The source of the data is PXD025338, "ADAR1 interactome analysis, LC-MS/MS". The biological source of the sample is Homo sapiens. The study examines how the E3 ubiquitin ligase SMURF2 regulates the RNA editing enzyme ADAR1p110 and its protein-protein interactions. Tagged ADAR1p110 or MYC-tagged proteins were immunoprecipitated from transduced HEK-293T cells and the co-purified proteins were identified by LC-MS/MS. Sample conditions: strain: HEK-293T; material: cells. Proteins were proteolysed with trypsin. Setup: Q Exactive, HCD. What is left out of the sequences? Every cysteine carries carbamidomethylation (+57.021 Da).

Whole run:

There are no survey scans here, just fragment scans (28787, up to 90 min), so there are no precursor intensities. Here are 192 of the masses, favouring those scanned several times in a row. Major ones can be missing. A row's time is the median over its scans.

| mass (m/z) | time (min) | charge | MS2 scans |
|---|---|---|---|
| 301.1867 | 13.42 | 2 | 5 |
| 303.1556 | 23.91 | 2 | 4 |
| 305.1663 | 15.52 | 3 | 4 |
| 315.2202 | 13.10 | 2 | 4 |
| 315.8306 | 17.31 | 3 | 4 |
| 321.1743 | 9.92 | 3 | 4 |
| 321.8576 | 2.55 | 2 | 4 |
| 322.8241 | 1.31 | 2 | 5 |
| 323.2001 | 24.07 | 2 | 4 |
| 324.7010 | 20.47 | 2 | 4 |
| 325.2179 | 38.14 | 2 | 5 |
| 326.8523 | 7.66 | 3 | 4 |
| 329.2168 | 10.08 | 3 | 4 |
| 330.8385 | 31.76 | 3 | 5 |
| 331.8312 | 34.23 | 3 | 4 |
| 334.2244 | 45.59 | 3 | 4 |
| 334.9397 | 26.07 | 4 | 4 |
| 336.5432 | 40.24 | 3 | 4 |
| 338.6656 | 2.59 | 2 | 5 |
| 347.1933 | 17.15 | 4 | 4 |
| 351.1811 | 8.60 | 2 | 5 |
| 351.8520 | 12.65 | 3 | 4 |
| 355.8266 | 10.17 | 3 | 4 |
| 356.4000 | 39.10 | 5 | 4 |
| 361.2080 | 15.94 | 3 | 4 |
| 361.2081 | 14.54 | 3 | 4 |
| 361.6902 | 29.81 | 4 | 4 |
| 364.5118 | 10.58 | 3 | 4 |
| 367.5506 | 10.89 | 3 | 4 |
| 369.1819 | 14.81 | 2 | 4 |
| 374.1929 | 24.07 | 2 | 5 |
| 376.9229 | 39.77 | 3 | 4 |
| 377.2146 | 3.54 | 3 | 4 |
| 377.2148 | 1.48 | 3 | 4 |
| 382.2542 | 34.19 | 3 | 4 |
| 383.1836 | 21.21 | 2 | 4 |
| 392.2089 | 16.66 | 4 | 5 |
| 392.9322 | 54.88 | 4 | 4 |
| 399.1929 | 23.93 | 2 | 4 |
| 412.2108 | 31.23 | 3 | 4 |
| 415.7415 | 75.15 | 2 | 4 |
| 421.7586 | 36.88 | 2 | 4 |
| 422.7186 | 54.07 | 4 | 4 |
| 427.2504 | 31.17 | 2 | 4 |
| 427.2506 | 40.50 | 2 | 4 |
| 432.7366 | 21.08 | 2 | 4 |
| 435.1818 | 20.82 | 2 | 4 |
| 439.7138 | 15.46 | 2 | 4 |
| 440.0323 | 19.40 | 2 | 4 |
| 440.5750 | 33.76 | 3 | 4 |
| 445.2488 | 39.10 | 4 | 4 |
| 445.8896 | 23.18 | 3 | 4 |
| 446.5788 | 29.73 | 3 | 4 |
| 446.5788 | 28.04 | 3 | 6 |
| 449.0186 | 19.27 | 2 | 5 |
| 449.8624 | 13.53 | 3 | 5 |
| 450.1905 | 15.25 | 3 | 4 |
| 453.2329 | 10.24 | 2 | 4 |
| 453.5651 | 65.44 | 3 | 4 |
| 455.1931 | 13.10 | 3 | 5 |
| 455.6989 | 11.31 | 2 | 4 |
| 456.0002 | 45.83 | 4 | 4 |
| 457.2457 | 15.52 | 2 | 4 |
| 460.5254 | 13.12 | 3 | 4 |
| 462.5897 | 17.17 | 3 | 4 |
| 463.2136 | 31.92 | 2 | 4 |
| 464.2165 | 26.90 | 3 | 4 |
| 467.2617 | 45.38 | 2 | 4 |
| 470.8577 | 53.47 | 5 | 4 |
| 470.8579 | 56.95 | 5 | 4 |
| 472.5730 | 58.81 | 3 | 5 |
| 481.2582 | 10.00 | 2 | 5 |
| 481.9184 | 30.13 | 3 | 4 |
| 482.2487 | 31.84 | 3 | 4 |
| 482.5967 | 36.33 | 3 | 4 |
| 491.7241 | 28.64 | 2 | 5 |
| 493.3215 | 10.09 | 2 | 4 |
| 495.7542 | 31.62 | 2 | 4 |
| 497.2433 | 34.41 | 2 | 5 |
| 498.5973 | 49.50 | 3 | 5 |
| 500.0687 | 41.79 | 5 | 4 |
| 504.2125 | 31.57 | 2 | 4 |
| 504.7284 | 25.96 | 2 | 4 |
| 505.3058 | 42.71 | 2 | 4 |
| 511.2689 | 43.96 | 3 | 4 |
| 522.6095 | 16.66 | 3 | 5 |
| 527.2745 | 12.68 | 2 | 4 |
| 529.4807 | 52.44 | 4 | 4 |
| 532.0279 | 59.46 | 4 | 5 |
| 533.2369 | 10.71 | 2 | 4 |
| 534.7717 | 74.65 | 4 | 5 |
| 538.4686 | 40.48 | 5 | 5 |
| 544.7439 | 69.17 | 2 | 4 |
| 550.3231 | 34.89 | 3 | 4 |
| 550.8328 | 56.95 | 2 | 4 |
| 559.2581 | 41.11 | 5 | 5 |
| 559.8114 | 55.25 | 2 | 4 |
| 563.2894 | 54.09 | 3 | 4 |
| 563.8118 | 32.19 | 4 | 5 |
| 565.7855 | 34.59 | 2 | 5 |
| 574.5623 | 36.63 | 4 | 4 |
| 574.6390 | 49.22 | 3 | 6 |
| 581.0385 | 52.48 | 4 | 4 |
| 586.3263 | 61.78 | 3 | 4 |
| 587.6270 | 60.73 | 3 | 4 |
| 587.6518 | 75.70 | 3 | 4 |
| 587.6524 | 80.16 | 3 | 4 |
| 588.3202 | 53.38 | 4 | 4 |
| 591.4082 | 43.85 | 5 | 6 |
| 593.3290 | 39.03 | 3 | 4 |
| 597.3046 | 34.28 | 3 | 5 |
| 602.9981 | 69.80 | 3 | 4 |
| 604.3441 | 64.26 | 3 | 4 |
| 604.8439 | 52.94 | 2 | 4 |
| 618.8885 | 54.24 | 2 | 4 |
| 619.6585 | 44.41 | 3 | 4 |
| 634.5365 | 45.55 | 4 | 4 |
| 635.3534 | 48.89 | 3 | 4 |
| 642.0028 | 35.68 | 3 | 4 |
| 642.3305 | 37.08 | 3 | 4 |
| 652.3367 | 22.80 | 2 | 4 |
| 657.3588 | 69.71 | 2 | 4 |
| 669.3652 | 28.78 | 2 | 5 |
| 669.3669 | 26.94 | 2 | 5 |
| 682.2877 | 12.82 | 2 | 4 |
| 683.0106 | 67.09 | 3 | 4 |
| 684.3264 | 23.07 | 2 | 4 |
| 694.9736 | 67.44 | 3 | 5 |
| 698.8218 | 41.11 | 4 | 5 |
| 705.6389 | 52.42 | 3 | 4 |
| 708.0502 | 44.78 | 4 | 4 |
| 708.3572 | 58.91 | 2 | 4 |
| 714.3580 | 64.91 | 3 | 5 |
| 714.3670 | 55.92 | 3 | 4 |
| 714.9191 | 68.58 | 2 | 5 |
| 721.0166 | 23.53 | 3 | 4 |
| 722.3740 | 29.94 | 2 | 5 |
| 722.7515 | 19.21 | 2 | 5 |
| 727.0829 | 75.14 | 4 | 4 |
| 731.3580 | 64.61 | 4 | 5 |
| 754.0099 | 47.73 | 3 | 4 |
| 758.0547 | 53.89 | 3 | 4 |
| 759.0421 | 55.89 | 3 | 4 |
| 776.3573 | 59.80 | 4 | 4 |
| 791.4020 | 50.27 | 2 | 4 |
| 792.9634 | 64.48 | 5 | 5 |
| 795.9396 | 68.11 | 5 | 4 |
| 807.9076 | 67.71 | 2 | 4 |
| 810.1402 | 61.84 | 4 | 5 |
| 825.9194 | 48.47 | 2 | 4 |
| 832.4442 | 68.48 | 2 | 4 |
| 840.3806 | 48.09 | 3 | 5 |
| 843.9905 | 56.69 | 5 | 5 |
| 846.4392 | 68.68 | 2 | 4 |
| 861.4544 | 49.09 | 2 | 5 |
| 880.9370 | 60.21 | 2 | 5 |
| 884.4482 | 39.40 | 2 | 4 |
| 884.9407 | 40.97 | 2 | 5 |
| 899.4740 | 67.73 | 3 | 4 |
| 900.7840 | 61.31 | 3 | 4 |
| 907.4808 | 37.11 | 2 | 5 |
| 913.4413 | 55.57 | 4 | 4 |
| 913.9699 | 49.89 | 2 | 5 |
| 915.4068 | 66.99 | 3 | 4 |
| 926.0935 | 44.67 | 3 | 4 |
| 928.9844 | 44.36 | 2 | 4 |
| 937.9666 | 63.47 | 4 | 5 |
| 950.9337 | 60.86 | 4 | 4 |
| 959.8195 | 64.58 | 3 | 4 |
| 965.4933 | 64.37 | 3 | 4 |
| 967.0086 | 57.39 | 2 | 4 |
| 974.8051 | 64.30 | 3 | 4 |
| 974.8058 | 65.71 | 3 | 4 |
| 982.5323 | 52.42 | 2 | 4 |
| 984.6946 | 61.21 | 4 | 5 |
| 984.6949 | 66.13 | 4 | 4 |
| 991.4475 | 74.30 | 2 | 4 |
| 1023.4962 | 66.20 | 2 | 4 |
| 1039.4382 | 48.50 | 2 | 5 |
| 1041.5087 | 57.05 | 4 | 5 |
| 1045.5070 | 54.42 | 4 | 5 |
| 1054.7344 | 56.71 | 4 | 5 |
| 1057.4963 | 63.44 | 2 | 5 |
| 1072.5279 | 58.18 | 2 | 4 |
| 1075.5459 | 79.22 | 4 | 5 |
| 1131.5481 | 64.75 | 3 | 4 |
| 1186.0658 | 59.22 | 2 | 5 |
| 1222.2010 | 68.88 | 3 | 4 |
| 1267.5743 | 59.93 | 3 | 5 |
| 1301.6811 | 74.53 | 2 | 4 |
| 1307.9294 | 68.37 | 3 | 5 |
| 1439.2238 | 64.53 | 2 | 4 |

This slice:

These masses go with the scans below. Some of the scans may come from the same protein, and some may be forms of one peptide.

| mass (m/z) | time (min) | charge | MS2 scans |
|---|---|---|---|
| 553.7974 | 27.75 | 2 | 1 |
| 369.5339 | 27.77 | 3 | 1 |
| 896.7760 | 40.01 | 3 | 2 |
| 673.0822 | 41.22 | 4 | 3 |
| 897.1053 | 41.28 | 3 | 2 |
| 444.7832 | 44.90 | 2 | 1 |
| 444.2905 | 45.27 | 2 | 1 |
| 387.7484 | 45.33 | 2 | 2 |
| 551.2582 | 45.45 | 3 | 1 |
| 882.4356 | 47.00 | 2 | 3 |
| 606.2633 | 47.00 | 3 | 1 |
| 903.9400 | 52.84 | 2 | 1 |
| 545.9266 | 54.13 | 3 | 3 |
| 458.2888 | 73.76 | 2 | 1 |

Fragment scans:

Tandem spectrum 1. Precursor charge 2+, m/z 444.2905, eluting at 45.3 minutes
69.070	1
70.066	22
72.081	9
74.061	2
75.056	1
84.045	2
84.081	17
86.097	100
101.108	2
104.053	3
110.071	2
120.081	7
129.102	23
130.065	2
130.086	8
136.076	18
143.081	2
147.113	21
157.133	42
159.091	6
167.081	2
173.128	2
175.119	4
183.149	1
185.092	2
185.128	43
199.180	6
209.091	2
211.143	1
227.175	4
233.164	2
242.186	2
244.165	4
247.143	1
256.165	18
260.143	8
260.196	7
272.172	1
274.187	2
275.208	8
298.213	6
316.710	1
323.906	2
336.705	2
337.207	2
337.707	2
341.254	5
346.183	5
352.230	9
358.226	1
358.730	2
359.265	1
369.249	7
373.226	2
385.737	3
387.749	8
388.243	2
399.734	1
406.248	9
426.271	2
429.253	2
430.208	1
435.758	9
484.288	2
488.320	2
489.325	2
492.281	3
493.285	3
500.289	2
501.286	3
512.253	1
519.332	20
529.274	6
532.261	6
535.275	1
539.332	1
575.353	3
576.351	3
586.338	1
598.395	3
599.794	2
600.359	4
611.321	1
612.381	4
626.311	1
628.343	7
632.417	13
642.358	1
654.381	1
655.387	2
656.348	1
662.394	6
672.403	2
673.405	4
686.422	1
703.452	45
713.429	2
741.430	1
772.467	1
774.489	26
Top candidate: LAAIIMKK (99%)
From: Double-stranded RNA-specific adenosine deaminase (ADAR, P55265)
Peak identities: 84.081 immonium K-NH3; 86.097 immonium L/I; 101.108 immonium K; 104.053 immonium M; 129.102 y1-H2O; 130.086 y1-NH3; 143.081 AA internal; 147.113 y1; 157.133 a2; 185.128 b2; 199.180 II-CO internal; 227.175 II internal; 256.165 b3; 260.143 MK internal; 275.208 y2; 298.213 AII internal; 316.710 y5²⁺; 341.254 a4; 352.230 y6²⁺; 369.249 b4; 373.226 IMK internal; 387.749 y7²⁺; 406.248 y3; 429.253 AIIM internal; 519.332 y4; 632.417 y5; 686.422 y6-NH3; 703.452 y6; 774.489 y7

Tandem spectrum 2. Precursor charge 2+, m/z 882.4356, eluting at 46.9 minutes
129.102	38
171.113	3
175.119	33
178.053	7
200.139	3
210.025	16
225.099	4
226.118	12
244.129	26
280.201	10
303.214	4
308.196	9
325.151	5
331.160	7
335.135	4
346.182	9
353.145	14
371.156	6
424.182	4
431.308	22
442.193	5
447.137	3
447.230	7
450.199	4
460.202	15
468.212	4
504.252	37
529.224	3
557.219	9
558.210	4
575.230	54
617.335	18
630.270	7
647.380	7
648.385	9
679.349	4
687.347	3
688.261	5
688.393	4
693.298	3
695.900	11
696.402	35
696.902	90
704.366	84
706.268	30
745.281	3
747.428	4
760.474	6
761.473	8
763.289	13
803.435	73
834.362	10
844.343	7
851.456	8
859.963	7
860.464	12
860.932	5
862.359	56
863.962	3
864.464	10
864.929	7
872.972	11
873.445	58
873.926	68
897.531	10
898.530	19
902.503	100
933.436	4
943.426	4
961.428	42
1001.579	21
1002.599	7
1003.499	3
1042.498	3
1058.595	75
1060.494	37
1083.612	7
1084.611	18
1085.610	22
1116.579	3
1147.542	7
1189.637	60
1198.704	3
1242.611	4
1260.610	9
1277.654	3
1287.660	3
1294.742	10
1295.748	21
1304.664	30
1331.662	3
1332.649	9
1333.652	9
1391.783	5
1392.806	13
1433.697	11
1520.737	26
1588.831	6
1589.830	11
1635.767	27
Top candidate: KDSEDMGVVVSLGTGNR (99%)
From: Double-stranded RNA-specific adenosine deaminase (ADAR, P55265)
Peak identities: 171.113 LG internal; 175.119 y1; 226.118 b2-H2O; 244.129 b2; 331.160 b3; 346.182 y3; 442.193 b4-H2O; 447.137 DSED internal; 447.230 y4; 460.202 b4; 504.252 y5; 557.219 b5-H2O; 558.210 b5-NH3; 575.230 b5; 617.335 y6; 687.347 y7-NH3; 688.261 b6-H2O; 704.366 y7; 706.268 b6; 745.281 b7-H2O; 763.289 b7; 803.435 y8; 834.362 a8; 844.343 b8-H2O; 862.359 b8; 873.926 prec-NH3²⁺; 902.503 y9; 933.436 a9; 943.426 b9-H2O; 961.428 b9; 1001.579 y10; 1058.595 y11; 1060.494 b10; 1189.637 y12; 1242.611 b12-H2O; 1260.610 b12; 1304.664 y13; 1433.697 y14; 1520.737 y15; 1635.767 y16

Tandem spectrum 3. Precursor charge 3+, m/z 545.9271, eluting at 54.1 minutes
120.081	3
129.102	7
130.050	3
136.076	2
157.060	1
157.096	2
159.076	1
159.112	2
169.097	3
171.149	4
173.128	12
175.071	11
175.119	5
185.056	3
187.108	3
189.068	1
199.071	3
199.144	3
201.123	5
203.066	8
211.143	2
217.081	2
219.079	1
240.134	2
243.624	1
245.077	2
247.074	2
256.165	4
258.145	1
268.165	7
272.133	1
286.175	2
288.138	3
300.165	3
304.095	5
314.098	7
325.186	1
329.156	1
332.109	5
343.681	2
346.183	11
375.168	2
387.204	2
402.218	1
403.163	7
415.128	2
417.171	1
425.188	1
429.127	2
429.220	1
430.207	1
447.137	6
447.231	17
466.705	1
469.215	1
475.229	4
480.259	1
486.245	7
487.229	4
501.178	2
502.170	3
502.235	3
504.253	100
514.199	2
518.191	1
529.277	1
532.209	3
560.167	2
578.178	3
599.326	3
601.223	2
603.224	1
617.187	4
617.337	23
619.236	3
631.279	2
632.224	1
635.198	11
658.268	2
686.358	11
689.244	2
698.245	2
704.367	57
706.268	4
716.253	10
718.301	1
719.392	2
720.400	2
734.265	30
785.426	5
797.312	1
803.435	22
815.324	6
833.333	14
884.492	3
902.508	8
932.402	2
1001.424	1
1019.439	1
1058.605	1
Compared with scan 2, the neutral mass is about 128.10 Da lighter. Shared peaks include that scan's y3, y4, y5, y6, y7, y8, y9 and y11. Moved by the same mass: scan 2's b3 to 203.066 (b2 here), b4 to 332.109 (b3 here), b5 to 447.137 (b4 here), b6 to 578.178 (b5 here), b7 to 635.198 (b6 here).
Top candidate: DSEDMGVVVSLGTGNR (99%)
From: Double-stranded RNA-specific adenosine deaminase (ADAR, P55265)
Peak identities: 129.102 GV-CO internal; 157.096 GV internal; 159.076 GT internal; 159.112 VS-CO internal; 169.097 VS-H2O internal; 171.149 VV-CO internal; 173.128 SL-CO internal; 175.071 a2; 175.119 y1; 185.056 b2-H2O; 187.108 VS internal; 189.068 MG internal; 199.071 SE-H2O internal; 199.144 VV internal; 201.123 SL internal; 203.066 b2; 217.081 SE internal; 219.079 DM-CO internal; 240.134 SLG-H2O internal; 243.624 y5-H2O²⁺; 245.077 ED internal; 247.074 DM internal; 256.165 GVV internal; 258.145 SLG internal; 268.165 VVS-H2O internal; 272.133 y2-NH3; 286.175 VVS internal; 288.138 MGV internal; 300.165 y6-H2O²⁺; 304.095 DMG internal; 314.098 b3-H2O; 329.156 y3-NH3; 332.109 b3; 343.681 y7-H2O²⁺; 346.183 y3; 387.204 MGVV internal; 402.218 y8²⁺; 403.163 DMGV internal; 429.127 b4-H2O; 429.220 y4-H2O; 430.207 y4-NH3; 447.137 b4; 447.231 y4; 486.245 y5-H2O; 487.229 y5-NH3; 504.253 y5; 560.167 b5-H2O; 578.178 b5; 599.326 y6-H2O; 617.187 b6-H2O; 617.337 y6; 635.198 b6; 686.358 y7-H2O; 704.367 y7; 706.268 a7; 716.253 b7-H2O; 734.265 b7; 785.426 y8-H2O; 803.435 y8; 815.324 b8-H2O; 833.333 b8; 884.492 y9-H2O; 902.508 y9; 932.402 b9; 1001.424 b10-H2O; 1019.439 b10; 1058.605 y11

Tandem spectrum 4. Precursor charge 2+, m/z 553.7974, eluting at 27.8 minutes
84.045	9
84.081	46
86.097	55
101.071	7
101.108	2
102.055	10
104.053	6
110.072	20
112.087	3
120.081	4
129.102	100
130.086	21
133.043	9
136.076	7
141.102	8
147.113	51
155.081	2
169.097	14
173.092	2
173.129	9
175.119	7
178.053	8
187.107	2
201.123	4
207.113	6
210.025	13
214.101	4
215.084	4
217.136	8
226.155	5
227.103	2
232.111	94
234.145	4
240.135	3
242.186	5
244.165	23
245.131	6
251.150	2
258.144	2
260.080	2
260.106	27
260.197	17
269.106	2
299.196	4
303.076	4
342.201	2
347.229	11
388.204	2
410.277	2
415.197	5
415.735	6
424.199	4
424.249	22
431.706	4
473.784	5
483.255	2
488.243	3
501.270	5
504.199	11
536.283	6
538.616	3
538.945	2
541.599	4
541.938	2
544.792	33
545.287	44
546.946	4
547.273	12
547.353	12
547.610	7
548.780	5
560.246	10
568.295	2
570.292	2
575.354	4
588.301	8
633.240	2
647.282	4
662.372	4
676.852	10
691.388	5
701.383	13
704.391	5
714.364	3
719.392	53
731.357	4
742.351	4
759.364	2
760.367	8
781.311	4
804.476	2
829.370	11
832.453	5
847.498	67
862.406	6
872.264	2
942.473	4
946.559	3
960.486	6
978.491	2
Top candidate: CVKGDSLSLK (99%)
From: Double-stranded RNA-specific adenosine deaminase (ADAR, P55265)
Peak identities: 84.081 immonium K-NH3; 86.097 immonium L/I; 101.108 immonium K; 129.102 y1-H2O; 130.086 y1-NH3; 133.043 a1; 147.113 y1; 173.129 SL-CO internal; 201.123 SL internal; 232.111 a2; 242.186 y2-H2O; 260.106 b2; 260.197 y2; 347.229 y3; 388.204 b3; 415.197 b8-H2O²⁺; 415.735 y8-NH3²⁺; 424.199 b8²⁺; 424.249 y8²⁺; 473.784 y9²⁺; 544.792 prec-H2O²⁺; 545.287 prec-NH3²⁺; 547.353 y5; 560.246 b5; 647.282 b6; 662.372 y6; 701.383 y7-H2O; 719.392 y7; 742.351 b7-H2O; 760.367 b7; 847.498 y8; 942.473 b9-H2O; 946.559 y9; 960.486 b9

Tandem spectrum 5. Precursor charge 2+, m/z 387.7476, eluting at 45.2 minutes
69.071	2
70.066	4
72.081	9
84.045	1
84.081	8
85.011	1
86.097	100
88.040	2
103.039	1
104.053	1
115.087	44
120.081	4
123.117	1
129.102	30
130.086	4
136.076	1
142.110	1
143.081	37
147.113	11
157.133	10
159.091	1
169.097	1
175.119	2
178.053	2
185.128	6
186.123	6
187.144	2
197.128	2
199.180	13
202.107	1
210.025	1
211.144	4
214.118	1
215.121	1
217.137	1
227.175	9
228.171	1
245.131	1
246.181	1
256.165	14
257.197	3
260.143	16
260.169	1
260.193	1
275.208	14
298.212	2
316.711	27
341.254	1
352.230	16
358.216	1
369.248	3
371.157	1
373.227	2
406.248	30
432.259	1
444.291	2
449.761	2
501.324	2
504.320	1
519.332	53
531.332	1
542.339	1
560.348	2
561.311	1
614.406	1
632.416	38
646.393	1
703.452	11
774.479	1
Relative to scan 1, the neutral mass is about 113.09 Da lighter. The peaks in common include scan 1's y1, y2, y3, y4, y5, y5²⁺, y6 and y6²⁺. Shifted by that mass: that scan's b3 to 143.081 (b2 here), b4 to 256.165 (b3 here).
Top candidate: AAIIMKK (99%)
From: Double-stranded RNA-specific adenosine deaminase (ADAR, P55265)
Peak identities: 84.081 immonium K-NH3; 86.097 immonium L/I; 104.053 immonium M; 115.087 a2; 129.102 y1-H2O; 130.086 y1-NH3; 143.081 b2; 147.113 y1; 157.133 AI-CO internal; 185.128 AI internal; 199.180 II-CO internal; 217.137 IM-CO internal; 227.175 II internal; 228.171 a3; 245.131 IM internal; 256.165 b3; 257.197 y2-H2O; 260.143 MK internal; 260.169 y4²⁺; 275.208 y2; 298.212 AII internal; 316.711 y5²⁺; 341.254 a4; 352.230 y6²⁺; 358.216 IIM internal; 369.248 b4; 373.227 IMK internal; 406.248 y3; 501.324 y4-H2O; 519.332 y4; 632.416 y5; 703.452 y6

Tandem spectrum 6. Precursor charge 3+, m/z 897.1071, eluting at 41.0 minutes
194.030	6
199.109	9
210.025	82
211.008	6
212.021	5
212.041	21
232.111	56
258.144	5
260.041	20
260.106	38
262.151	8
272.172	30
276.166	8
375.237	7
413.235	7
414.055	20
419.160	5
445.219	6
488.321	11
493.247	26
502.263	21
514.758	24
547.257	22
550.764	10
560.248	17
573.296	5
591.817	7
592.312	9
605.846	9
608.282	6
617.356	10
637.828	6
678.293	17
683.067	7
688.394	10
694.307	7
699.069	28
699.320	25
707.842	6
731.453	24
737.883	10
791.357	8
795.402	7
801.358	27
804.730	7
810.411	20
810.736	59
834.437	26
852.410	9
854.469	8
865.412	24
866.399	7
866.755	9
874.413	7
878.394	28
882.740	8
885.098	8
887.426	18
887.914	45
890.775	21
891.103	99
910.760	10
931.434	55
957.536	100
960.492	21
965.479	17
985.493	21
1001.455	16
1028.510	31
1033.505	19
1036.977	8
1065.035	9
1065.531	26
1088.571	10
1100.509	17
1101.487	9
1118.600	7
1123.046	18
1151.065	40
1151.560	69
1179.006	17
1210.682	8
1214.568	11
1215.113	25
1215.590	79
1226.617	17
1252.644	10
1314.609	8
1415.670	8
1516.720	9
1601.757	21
Compared with scan 4, the neutral mass is about 1582.72 Da heavier. The peaks in common include scan 4's b2, b5 and b9. Shifted by that mass, divided by the ion's charge: that scan's y8²⁺ to 1215.590 (y22²⁺ here).
Top candidate: CVKGDSLSLKGETVN(deam)DCHAEIISR (99%)
From: Double-stranded RNA-specific adenosine deaminase (ADAR, P55265)
Peak identities: 232.111 a2; 260.106 b2; 262.151 y2; 375.237 y3; 413.235 y7²⁺; 445.219 b4; 488.321 y4; 493.247 y8²⁺; 550.764 y9²⁺; 560.248 b5; 573.296 b11²⁺; 608.282 y10²⁺; 617.356 y5; 637.828 b12²⁺; 688.394 y6; 699.320 y12-H2O²⁺; 737.883 b14²⁺; 795.402 b15²⁺; 801.358 y14²⁺; 810.736 y22³⁺; 865.412 y15²⁺; 891.103 prec-H2O³⁺; 960.492 b9; 965.479 y17²⁺; 985.493 y8; 1001.455 b18²⁺; 1036.977 b19²⁺; 1065.531 y19²⁺; 1088.571 b10; 1100.509 y9; 1101.487 b20²⁺; 1123.046 y20²⁺; 1151.560 y21²⁺; 1214.568 b22²⁺; 1215.590 y22²⁺; 1314.609 y11; 1415.670 y12

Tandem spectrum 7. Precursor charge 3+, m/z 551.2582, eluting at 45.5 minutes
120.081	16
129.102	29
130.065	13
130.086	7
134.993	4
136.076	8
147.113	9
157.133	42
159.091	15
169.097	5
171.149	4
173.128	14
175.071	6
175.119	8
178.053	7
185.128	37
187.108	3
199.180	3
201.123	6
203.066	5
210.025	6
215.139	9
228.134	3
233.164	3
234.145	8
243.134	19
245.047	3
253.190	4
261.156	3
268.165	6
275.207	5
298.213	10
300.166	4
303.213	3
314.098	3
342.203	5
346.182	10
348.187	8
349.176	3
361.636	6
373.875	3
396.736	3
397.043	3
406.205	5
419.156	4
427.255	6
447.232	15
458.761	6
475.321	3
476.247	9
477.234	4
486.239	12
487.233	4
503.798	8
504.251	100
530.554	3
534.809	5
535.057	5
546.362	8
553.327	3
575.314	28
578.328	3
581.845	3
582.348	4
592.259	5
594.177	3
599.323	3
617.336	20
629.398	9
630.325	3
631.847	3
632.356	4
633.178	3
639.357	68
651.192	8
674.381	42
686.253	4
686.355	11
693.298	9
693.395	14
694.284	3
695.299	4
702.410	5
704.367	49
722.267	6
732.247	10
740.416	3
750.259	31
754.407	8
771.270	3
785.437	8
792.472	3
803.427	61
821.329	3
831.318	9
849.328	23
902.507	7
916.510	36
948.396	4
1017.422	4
Relative to scan 3, this peptide measures about 15.99 Da heavier. The peaks in common include that scan's b2, y1, y3, y4, y5, y6, y7 and y9. Shifted by that mass: that scan's b6 to 651.192, b7 to 750.259, b8 to 849.328, b9 to 948.396.
Top candidate: DSEDM(ox)GVVVSLGTGNR (99%)
From: Double-stranded RNA-specific adenosine deaminase (ADAR, P55265)
Peak identities: 175.071 a2; 175.119 y1; 203.066 b2; 298.213 VVV internal; 300.166 y6-H2O²⁺; 314.098 b3-H2O; 346.182 y3; 419.156 DM(ox)GV internal; 447.232 y4; 486.239 y5-H2O; 504.251 y5; 599.323 y6-H2O; 617.336 y6; 633.178 b6-H2O; 651.192 b6; 686.355 y7-H2O; 704.367 y7; 722.267 a7; 732.247 b7-H2O; 750.259 b7; 821.329 a8; 831.318 b8-H2O; 849.328 b8; 902.507 y9; 948.396 b9; 1017.422 b10-H2O

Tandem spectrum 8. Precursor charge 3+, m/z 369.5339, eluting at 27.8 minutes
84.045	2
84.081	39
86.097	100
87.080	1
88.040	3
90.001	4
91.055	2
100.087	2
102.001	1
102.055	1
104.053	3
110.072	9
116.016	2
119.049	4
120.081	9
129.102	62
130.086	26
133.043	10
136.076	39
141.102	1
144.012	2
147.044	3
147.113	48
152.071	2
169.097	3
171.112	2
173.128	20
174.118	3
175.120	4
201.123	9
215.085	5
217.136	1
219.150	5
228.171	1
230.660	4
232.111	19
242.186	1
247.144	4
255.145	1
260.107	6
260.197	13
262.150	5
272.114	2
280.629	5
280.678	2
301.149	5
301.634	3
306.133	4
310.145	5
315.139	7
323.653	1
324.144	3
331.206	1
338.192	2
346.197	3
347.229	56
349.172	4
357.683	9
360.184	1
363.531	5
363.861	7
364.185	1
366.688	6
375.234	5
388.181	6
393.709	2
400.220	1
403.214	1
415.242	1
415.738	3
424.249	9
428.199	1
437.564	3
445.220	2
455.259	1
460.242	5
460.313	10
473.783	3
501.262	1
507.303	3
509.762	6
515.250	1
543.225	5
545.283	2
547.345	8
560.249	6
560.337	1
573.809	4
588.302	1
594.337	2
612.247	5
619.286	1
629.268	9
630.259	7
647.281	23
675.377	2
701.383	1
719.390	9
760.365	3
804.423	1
The same neutral mass as scan 4, in a different charge state and at about the same time. Shared peaks include scan 4's b7, y1, y2, y3, y5, y7, y8²⁺ and y9²⁺.
Top candidate: CVKGDSLSLK (99%)
From: Double-stranded RNA-specific adenosine deaminase (ADAR, P55265)
Peak identities: 84.081 immonium K-NH3; 86.097 immonium L/I; 88.040 immonium D; 129.102 y1-H2O; 130.086 y1-NH3; 133.043 a1; 147.113 y1; 173.128 SL-CO internal; 174.118 y3²⁺; 201.123 SL internal; 228.171 VK internal; 230.660 y4²⁺; 232.111 a2; 242.186 y2-H2O; 260.107 b2; 260.197 y2; 272.114 b5-NH3²⁺; 280.629 b5²⁺; 301.149 KGD internal; 315.139 b6-H2O²⁺; 324.144 b6²⁺; 347.229 y3; 363.531 prec-H2O³⁺; 363.861 prec-NH3³⁺; 388.181 KGDS internal; 400.220 VKGD internal; 415.242 y8-H2O²⁺; 415.738 y8-NH3²⁺; 424.249 y8²⁺; 428.199 b4-NH3; 445.220 b4; 460.313 y4; 473.783 y9²⁺; 543.225 b5-NH3; 547.345 y5; 560.249 b5; 619.286 a6; 629.268 b6-H2O; 630.259 b6-NH3; 647.281 b6; 701.383 y7-H2O; 719.390 y7; 760.365 b7

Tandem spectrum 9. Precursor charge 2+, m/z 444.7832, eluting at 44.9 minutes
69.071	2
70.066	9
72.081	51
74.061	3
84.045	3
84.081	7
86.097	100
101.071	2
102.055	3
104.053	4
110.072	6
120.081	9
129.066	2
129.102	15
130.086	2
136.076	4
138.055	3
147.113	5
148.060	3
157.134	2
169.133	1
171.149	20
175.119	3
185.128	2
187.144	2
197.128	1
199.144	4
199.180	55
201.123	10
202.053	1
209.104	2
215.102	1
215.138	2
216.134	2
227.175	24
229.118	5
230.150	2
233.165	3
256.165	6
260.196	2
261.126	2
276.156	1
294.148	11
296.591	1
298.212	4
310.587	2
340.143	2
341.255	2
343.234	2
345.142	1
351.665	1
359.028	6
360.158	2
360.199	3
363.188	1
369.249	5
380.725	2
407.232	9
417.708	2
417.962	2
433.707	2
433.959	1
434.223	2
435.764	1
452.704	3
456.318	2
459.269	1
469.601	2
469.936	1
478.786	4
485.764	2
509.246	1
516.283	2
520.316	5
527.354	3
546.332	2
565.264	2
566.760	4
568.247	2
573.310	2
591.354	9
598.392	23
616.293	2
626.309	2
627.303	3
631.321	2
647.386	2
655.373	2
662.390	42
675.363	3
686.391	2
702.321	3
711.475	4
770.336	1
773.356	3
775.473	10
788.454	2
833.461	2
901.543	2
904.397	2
Top candidate: ILAAIIM(ox)K (99%)
From: Double-stranded RNA-specific adenosine deaminase (ADAR, P55265)
Peak identities: 84.081 immonium K-NH3; 86.097 immonium L/I; 104.053 immonium M; 129.102 y1-H2O; 130.086 y1-NH3; 147.113 y1; 157.134 LA-CO internal; 185.128 LA internal; 199.180 a2; 227.175 b2; 230.150 y2-CH4SO; 256.165 LAA internal; 261.126 IM(ox) internal; 294.148 y2; 298.212 b3; 341.255 a4; 343.234 y3-CH4SO; 369.249 b4; 407.232 y3; 456.318 y4-CH4SO; 520.316 y4; 527.354 y5-CH4SO; 591.354 y5; 598.392 y6-CH4SO; 662.390 y6; 711.475 y7-CH4SO; 775.473 y7

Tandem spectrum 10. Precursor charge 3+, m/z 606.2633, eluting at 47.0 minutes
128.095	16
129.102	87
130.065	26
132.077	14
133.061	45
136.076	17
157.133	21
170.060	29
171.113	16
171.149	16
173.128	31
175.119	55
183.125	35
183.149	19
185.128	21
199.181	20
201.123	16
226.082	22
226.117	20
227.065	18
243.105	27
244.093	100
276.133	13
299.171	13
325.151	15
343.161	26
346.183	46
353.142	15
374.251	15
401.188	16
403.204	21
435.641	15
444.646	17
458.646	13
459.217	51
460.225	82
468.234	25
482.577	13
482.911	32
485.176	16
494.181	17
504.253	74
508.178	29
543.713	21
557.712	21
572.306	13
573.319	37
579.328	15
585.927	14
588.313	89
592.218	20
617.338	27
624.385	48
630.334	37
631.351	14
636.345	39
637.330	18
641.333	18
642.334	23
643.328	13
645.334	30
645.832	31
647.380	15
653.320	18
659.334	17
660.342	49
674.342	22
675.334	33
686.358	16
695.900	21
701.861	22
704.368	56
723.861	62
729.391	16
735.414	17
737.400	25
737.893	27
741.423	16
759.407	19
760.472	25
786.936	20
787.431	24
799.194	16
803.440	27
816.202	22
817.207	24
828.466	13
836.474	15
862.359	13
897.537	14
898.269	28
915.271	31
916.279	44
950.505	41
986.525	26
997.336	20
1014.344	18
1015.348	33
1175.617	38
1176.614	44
Against scan 2, this peptide measures about 52.91 Da heavier. Shared peaks include that scan's y1, y3, y5, y6, y7 and y8. Moved by the same mass: scan 2's b7 to 816.202, b8 to 915.271, b9 to 1014.344.
Top candidate: KDSEDMGVVVSLGTGNR with an iron(III) ion in place of three protons (+52.911 Da); the site is not settled (90%)
From: Double-stranded RNA-specific adenosine deaminase (ADAR, P55265)
Peak identities: 175.119 y1; 226.117 b2-H2O; 346.183 y3; 504.253 y5; 592.218 b11-NH3²⁺; 617.338 y6; 686.358 y7-H2O; 704.368 y7; 803.440 y8; 816.202 b7; 915.271 b8; 1014.344 b9

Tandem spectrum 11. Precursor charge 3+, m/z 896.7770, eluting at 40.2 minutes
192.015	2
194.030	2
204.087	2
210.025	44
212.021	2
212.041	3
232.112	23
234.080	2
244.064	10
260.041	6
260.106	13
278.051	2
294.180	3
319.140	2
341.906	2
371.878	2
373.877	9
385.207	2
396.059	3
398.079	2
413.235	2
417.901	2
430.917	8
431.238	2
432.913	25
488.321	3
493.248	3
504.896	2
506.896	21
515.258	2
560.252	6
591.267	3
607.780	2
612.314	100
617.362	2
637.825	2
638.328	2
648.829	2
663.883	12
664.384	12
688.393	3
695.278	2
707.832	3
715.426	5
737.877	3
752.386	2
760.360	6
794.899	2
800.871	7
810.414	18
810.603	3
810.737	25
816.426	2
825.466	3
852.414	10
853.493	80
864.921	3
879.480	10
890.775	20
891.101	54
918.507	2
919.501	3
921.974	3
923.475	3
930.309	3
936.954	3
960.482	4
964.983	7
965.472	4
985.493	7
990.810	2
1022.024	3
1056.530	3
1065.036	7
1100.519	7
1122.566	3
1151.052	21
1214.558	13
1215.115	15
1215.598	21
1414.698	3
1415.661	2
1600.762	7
Against scan 6, the neutral mass is about 0.99 Da lighter. Shared peaks include scan 6's b14²⁺, y4, y5, y6, y7²⁺, y8, y8²⁺ and y9. Moved by the same mass, divided by the ion's charge: scan 6's b15²⁺ to 794.899, y10²⁺ to 607.780, y12 to 1414.698, y14²⁺ to 800.871, y15²⁺ to 864.921.
Top candidate: CVKGDSLSLKGETVNDCHAEIISR (99%)
From: Double-stranded RNA-specific adenosine deaminase (ADAR, P55265)
Peak identities: 232.112 a2; 260.106 b2; 413.235 y7²⁺; 488.321 y4; 493.248 y8²⁺; 560.252 b5; 607.780 y10²⁺; 617.362 y5; 637.825 b12²⁺; 638.328 b12²⁺ iso1; 688.393 y6; 707.832 y12²⁺; 737.877 b14²⁺; 760.360 b7; 794.899 b15²⁺; 800.871 y14²⁺; 810.414 y22³⁺; 825.466 y7; 852.414 b16²⁺; 864.921 y15²⁺; 890.775 prec-H2O³⁺; 891.101 prec-NH3³⁺; 960.482 b9; 964.983 y17²⁺; 985.493 y8; 1056.530 y19-NH3²⁺; 1065.036 y19²⁺; 1100.519 y9; 1122.566 y20²⁺; 1151.052 y21²⁺; 1214.558 y10; 1215.115 y22²⁺; 1414.698 y12; 1600.762 y14

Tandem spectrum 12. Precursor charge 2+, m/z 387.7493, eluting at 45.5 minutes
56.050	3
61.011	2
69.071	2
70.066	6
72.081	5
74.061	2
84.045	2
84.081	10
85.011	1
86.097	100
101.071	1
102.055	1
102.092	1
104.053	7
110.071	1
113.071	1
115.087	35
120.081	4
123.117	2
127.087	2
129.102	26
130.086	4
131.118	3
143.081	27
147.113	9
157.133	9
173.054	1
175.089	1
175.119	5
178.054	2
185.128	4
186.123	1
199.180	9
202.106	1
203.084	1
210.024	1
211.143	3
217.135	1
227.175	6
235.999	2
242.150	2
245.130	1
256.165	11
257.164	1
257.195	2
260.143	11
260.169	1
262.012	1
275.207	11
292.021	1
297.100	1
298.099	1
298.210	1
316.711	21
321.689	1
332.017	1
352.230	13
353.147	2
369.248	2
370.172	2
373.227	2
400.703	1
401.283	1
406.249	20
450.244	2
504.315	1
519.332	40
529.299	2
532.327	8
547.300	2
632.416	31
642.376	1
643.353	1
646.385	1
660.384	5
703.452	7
Same precursor as scan 5 and at about the same time. The peaks in common include that scan's y2, y3, y4, y4²⁺, y5, y5²⁺, y6 and y6²⁺.
Top candidate: AAIIMKK (99%)
From: Double-stranded RNA-specific adenosine deaminase (ADAR, P55265)
Peak identities: 84.081 immonium K-NH3; 86.097 immonium L/I; 104.053 immonium M; 115.087 a2; 129.102 y1-H2O; 130.086 y1-NH3; 143.081 b2; 147.113 y1; 157.133 AI-CO internal; 185.128 AI internal; 199.180 II-CO internal; 217.135 IM-CO internal; 227.175 II internal; 245.130 IM internal; 256.165 b3; 257.195 y2-H2O; 260.143 MK internal; 260.169 y4²⁺; 275.207 y2; 298.210 AII internal; 316.711 y5²⁺; 352.230 y6²⁺; 369.248 b4; 373.227 IMK internal; 406.249 y3; 519.332 y4; 632.416 y5; 703.452 y6

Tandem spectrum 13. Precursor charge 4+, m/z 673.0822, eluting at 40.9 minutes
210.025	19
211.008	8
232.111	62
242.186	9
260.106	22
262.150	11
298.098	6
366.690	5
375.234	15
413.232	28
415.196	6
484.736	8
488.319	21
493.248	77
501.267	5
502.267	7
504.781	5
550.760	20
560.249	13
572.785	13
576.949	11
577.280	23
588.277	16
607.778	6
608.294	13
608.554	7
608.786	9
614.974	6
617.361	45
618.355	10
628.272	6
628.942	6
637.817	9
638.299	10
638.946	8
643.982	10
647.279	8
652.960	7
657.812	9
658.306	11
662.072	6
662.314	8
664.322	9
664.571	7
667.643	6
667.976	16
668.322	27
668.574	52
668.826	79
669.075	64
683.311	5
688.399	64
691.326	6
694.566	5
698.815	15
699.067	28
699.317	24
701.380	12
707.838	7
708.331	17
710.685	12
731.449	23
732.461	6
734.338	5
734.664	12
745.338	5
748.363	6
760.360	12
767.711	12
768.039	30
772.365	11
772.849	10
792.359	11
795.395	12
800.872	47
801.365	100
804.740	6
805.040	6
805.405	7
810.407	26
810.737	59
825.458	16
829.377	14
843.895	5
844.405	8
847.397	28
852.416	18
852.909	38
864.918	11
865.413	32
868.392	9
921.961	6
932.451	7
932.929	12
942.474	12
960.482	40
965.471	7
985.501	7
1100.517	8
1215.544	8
Same neutral mass as scan 6, at another charge and at about the same time. Shared peaks include that scan's y7²⁺, y8²⁺, y9, y9²⁺, y14²⁺, y15²⁺, y17²⁺ and y22³⁺.
Top candidate: CVKGDSLSLKGETVN(deam)DCHAEIISR (98%)
From: Double-stranded RNA-specific adenosine deaminase (ADAR, P55265)
Peak identities: 232.111 a2; 242.186 LK internal; 260.106 b2; 262.150 y2; 298.098 CH internal; 375.234 y3; 413.232 y7²⁺; 415.196 b8-H2O²⁺; 484.736 y8-NH3²⁺; 488.319 y4; 493.248 y8²⁺; 550.760 y9²⁺; 560.249 b5; 577.280 y15³⁺; 614.974 y16³⁺; 617.361 y5; 637.817 b12²⁺; 643.982 y17³⁺; 647.279 b6; 657.812 y11²⁺; 667.976 b18³⁺; 668.574 prec-H2O⁴⁺; 668.826 prec-NH3⁴⁺; 669.075 prec-NH3⁴⁺ iso1; 688.399 y6; 708.331 y12²⁺; 710.685 y19³⁺; 734.664 b20³⁺; 760.360 b7; 768.039 y21³⁺; 772.365 b21³⁺; 772.849 y13²⁺; 792.359 y14-H2O²⁺; 795.395 b15²⁺; 801.365 y14²⁺; 810.737 y22³⁺; 825.458 y7; 843.895 b16-H2O²⁺; 844.405 b16-NH3²⁺; 847.397 b8; 852.909 b16²⁺; 865.413 y15²⁺; 921.961 y16²⁺; 932.929 b17²⁺; 942.474 b9-H2O; 960.482 b9; 965.471 y17²⁺; 1100.517 y9; 1215.544 y10

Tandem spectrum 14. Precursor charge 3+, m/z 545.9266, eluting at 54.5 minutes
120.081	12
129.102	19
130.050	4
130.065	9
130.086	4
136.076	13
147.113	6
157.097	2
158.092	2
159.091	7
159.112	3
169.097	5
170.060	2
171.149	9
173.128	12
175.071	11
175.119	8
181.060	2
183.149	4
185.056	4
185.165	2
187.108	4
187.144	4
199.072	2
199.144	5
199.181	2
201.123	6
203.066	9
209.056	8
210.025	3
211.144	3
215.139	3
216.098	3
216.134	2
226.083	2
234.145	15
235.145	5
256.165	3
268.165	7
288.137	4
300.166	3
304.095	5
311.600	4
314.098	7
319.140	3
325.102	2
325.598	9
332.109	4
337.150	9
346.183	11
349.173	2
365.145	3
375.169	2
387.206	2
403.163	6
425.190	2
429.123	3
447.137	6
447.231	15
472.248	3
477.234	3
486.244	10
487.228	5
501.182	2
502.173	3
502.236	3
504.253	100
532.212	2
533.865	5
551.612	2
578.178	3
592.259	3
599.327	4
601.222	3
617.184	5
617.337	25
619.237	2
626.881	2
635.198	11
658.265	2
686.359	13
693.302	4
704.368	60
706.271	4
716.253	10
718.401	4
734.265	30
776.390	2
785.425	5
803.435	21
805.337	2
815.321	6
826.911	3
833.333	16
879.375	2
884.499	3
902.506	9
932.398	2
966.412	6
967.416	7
Same precursor as scan 3 and at about the same time. Shared peaks include scan 3's y1, y3, y4, y5, y6, y7, y8 and y9.
Top candidate: DSEDMGVVVSLGTGNR (99%)
From: Double-stranded RNA-specific adenosine deaminase (ADAR, P55265)
Peak identities: 129.102 GV-CO internal; 157.097 GV internal; 158.092 y1-NH3; 159.112 VS-CO internal; 169.097 VS-H2O internal; 171.149 VV-CO internal; 173.128 SL-CO internal; 175.071 a2; 175.119 y1; 185.056 b2-H2O; 187.108 VS internal; 199.144 VV internal; 201.123 SL internal; 203.066 b2; 216.098 GTG internal; 256.165 GVV internal; 288.137 MGV internal; 300.166 y6-H2O²⁺; 304.095 DMG internal; 314.098 b3-H2O; 332.109 b3; 346.183 y3; 387.206 MGVV internal; 403.163 DMGV internal; 429.123 b4-H2O; 447.137 b4; 447.231 y4; 486.244 y5-H2O; 487.228 y5-NH3; 504.253 y5; 578.178 b5; 599.327 y6-H2O; 617.184 b6-H2O; 617.337 y6; 635.198 b6; 686.359 y7-H2O; 704.368 y7; 706.271 a7; 716.253 b7-H2O; 734.265 b7; 785.425 y8-H2O; 803.435 y8; 805.337 a8; 815.321 b8-H2O; 833.333 b8; 884.499 y9-H2O; 902.506 y9; 932.398 b9

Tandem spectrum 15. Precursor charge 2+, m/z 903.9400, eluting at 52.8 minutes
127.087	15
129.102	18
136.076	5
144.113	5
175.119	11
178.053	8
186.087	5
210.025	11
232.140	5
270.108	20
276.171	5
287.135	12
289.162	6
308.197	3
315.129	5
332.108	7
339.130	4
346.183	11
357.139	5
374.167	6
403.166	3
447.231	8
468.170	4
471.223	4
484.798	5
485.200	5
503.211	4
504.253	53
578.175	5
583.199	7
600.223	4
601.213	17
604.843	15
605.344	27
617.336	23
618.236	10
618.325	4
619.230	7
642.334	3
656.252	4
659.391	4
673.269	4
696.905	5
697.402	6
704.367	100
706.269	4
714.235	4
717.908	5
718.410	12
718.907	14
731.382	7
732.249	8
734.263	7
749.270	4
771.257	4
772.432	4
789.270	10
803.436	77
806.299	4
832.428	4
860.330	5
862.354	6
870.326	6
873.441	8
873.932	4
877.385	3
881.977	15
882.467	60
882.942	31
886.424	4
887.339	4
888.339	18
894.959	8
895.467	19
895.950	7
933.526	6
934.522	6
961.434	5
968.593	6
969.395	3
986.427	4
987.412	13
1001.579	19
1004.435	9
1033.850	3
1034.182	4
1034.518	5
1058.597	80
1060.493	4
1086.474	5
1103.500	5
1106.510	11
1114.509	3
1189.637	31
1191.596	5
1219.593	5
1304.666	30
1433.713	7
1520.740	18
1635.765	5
Relative to scan 2, this peptide measures about 43.01 Da heavier. Recurring here: that scan's y8, y10, y11, y12, y13, y14, y15 and y16. Moved by the same mass: scan 2's b2 to 287.135, b3 to 374.167, b4 to 503.211, b5 to 618.236, b6 to 749.270.
Top candidate: (carb)-KDSEDMGVVVSLGTGNR (85%)
From: Double-stranded RNA-specific adenosine deaminase (ADAR, P55265)
Peak identities: 144.113 a1; 175.119 y1; 270.108 b2-NH3; 287.135 b2; 289.162 y2; 332.108 DSE internal; 346.183 y3; 357.139 b3-NH3; 374.167 b3; 403.166 DMGV internal; 447.231 y4; 485.200 b4-H2O; 503.211 b4; 504.253 y5; 600.223 b5-H2O; 601.213 b5-NH3; 617.336 y6; 618.236 b5; 704.367 y7; 732.249 b6-NH3; 749.270 b6; 789.270 b7-NH3; 803.436 y8; 806.299 b7; 888.339 b8-NH3; 986.427 b9-H2O; 987.412 b9-NH3; 1001.579 y10; 1004.435 b9; 1058.597 y11; 1086.474 b10-NH3; 1103.500 b10; 1189.637 y12; 1304.666 y13; 1433.713 y14; 1520.740 y15; 1635.765 y16

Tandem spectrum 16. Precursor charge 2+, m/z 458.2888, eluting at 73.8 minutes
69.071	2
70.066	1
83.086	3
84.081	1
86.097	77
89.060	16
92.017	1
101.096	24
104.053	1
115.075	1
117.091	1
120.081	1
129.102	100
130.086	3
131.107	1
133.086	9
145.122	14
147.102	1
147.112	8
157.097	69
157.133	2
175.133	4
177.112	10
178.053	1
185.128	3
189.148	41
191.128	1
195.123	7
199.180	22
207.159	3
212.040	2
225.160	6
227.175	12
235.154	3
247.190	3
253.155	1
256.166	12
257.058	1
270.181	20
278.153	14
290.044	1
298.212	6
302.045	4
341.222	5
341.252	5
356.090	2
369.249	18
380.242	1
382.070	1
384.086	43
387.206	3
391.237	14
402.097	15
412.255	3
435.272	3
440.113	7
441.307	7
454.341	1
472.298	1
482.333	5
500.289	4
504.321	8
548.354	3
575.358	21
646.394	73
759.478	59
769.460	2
Top candidate: (carb)-ILAAIIMK (85%)
From: Double-stranded RNA-specific adenosine deaminase (ADAR, P55265)
Peak identities: 84.081 immonium K-NH3; 86.097 immonium L/I; 104.053 immonium M; 129.102 a1; 130.086 y1-NH3; 147.112 y1; 157.097 b1; 157.133 LA-CO internal; 185.128 LA internal; 199.180 II-CO internal; 227.175 II internal; 256.166 LAA internal; 270.181 b2; 278.153 y2; 298.212 AII internal; 369.249 LAAI internal; 380.242 y7²⁺; 391.237 y3; 412.255 b4; 504.321 y4; 575.358 y5; 646.394 y6; 759.478 y7; 769.460 b7

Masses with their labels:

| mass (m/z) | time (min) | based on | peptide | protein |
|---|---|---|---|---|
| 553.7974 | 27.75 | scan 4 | CVKGDSLSLK | ADAR |
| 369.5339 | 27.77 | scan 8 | CVKGDSLSLK | ADAR |
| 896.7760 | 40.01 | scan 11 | CVKGDSLSLKGETVNDCHAEIISR | ADAR |
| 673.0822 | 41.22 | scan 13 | CVKGDSLSLKGETVN(deam)DCHAEIISR | ADAR |
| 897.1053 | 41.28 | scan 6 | CVKGDSLSLKGETVN(deam)DCHAEIISR | ADAR |
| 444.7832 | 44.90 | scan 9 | ILAAIIM(ox)K | ADAR |
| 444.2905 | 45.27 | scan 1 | LAAIIMKK | ADAR |
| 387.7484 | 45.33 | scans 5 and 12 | AAIIMKK | ADAR |
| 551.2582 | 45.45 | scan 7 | DSEDM(ox)GVVVSLGTGNR | ADAR |
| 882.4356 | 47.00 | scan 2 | KDSEDMGVVVSLGTGNR | ADAR |
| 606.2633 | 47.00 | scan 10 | KDSEDMGVVVSLGTGNR and an iron(III) ion in place of three protons (+52.911 Da), position not fixed by the fragments | ADAR |
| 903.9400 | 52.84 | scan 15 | (carb)-KDSEDMGVVVSLGTGNR | ADAR |
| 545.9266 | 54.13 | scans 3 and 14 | DSEDMGVVVSLGTGNR | ADAR |
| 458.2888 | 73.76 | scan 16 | (carb)-ILAAIIMK | ADAR |

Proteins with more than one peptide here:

- Scans 1, 2, 3, 4, 5, 6, 7, 8, 9, 10, 11, 12, 13, 14, 15 and 16: 7 peptides of Double-stranded RNA-specific adenosine deaminase (ADAR, P55265). These scans cover residues 868-916 of its 1226 residues.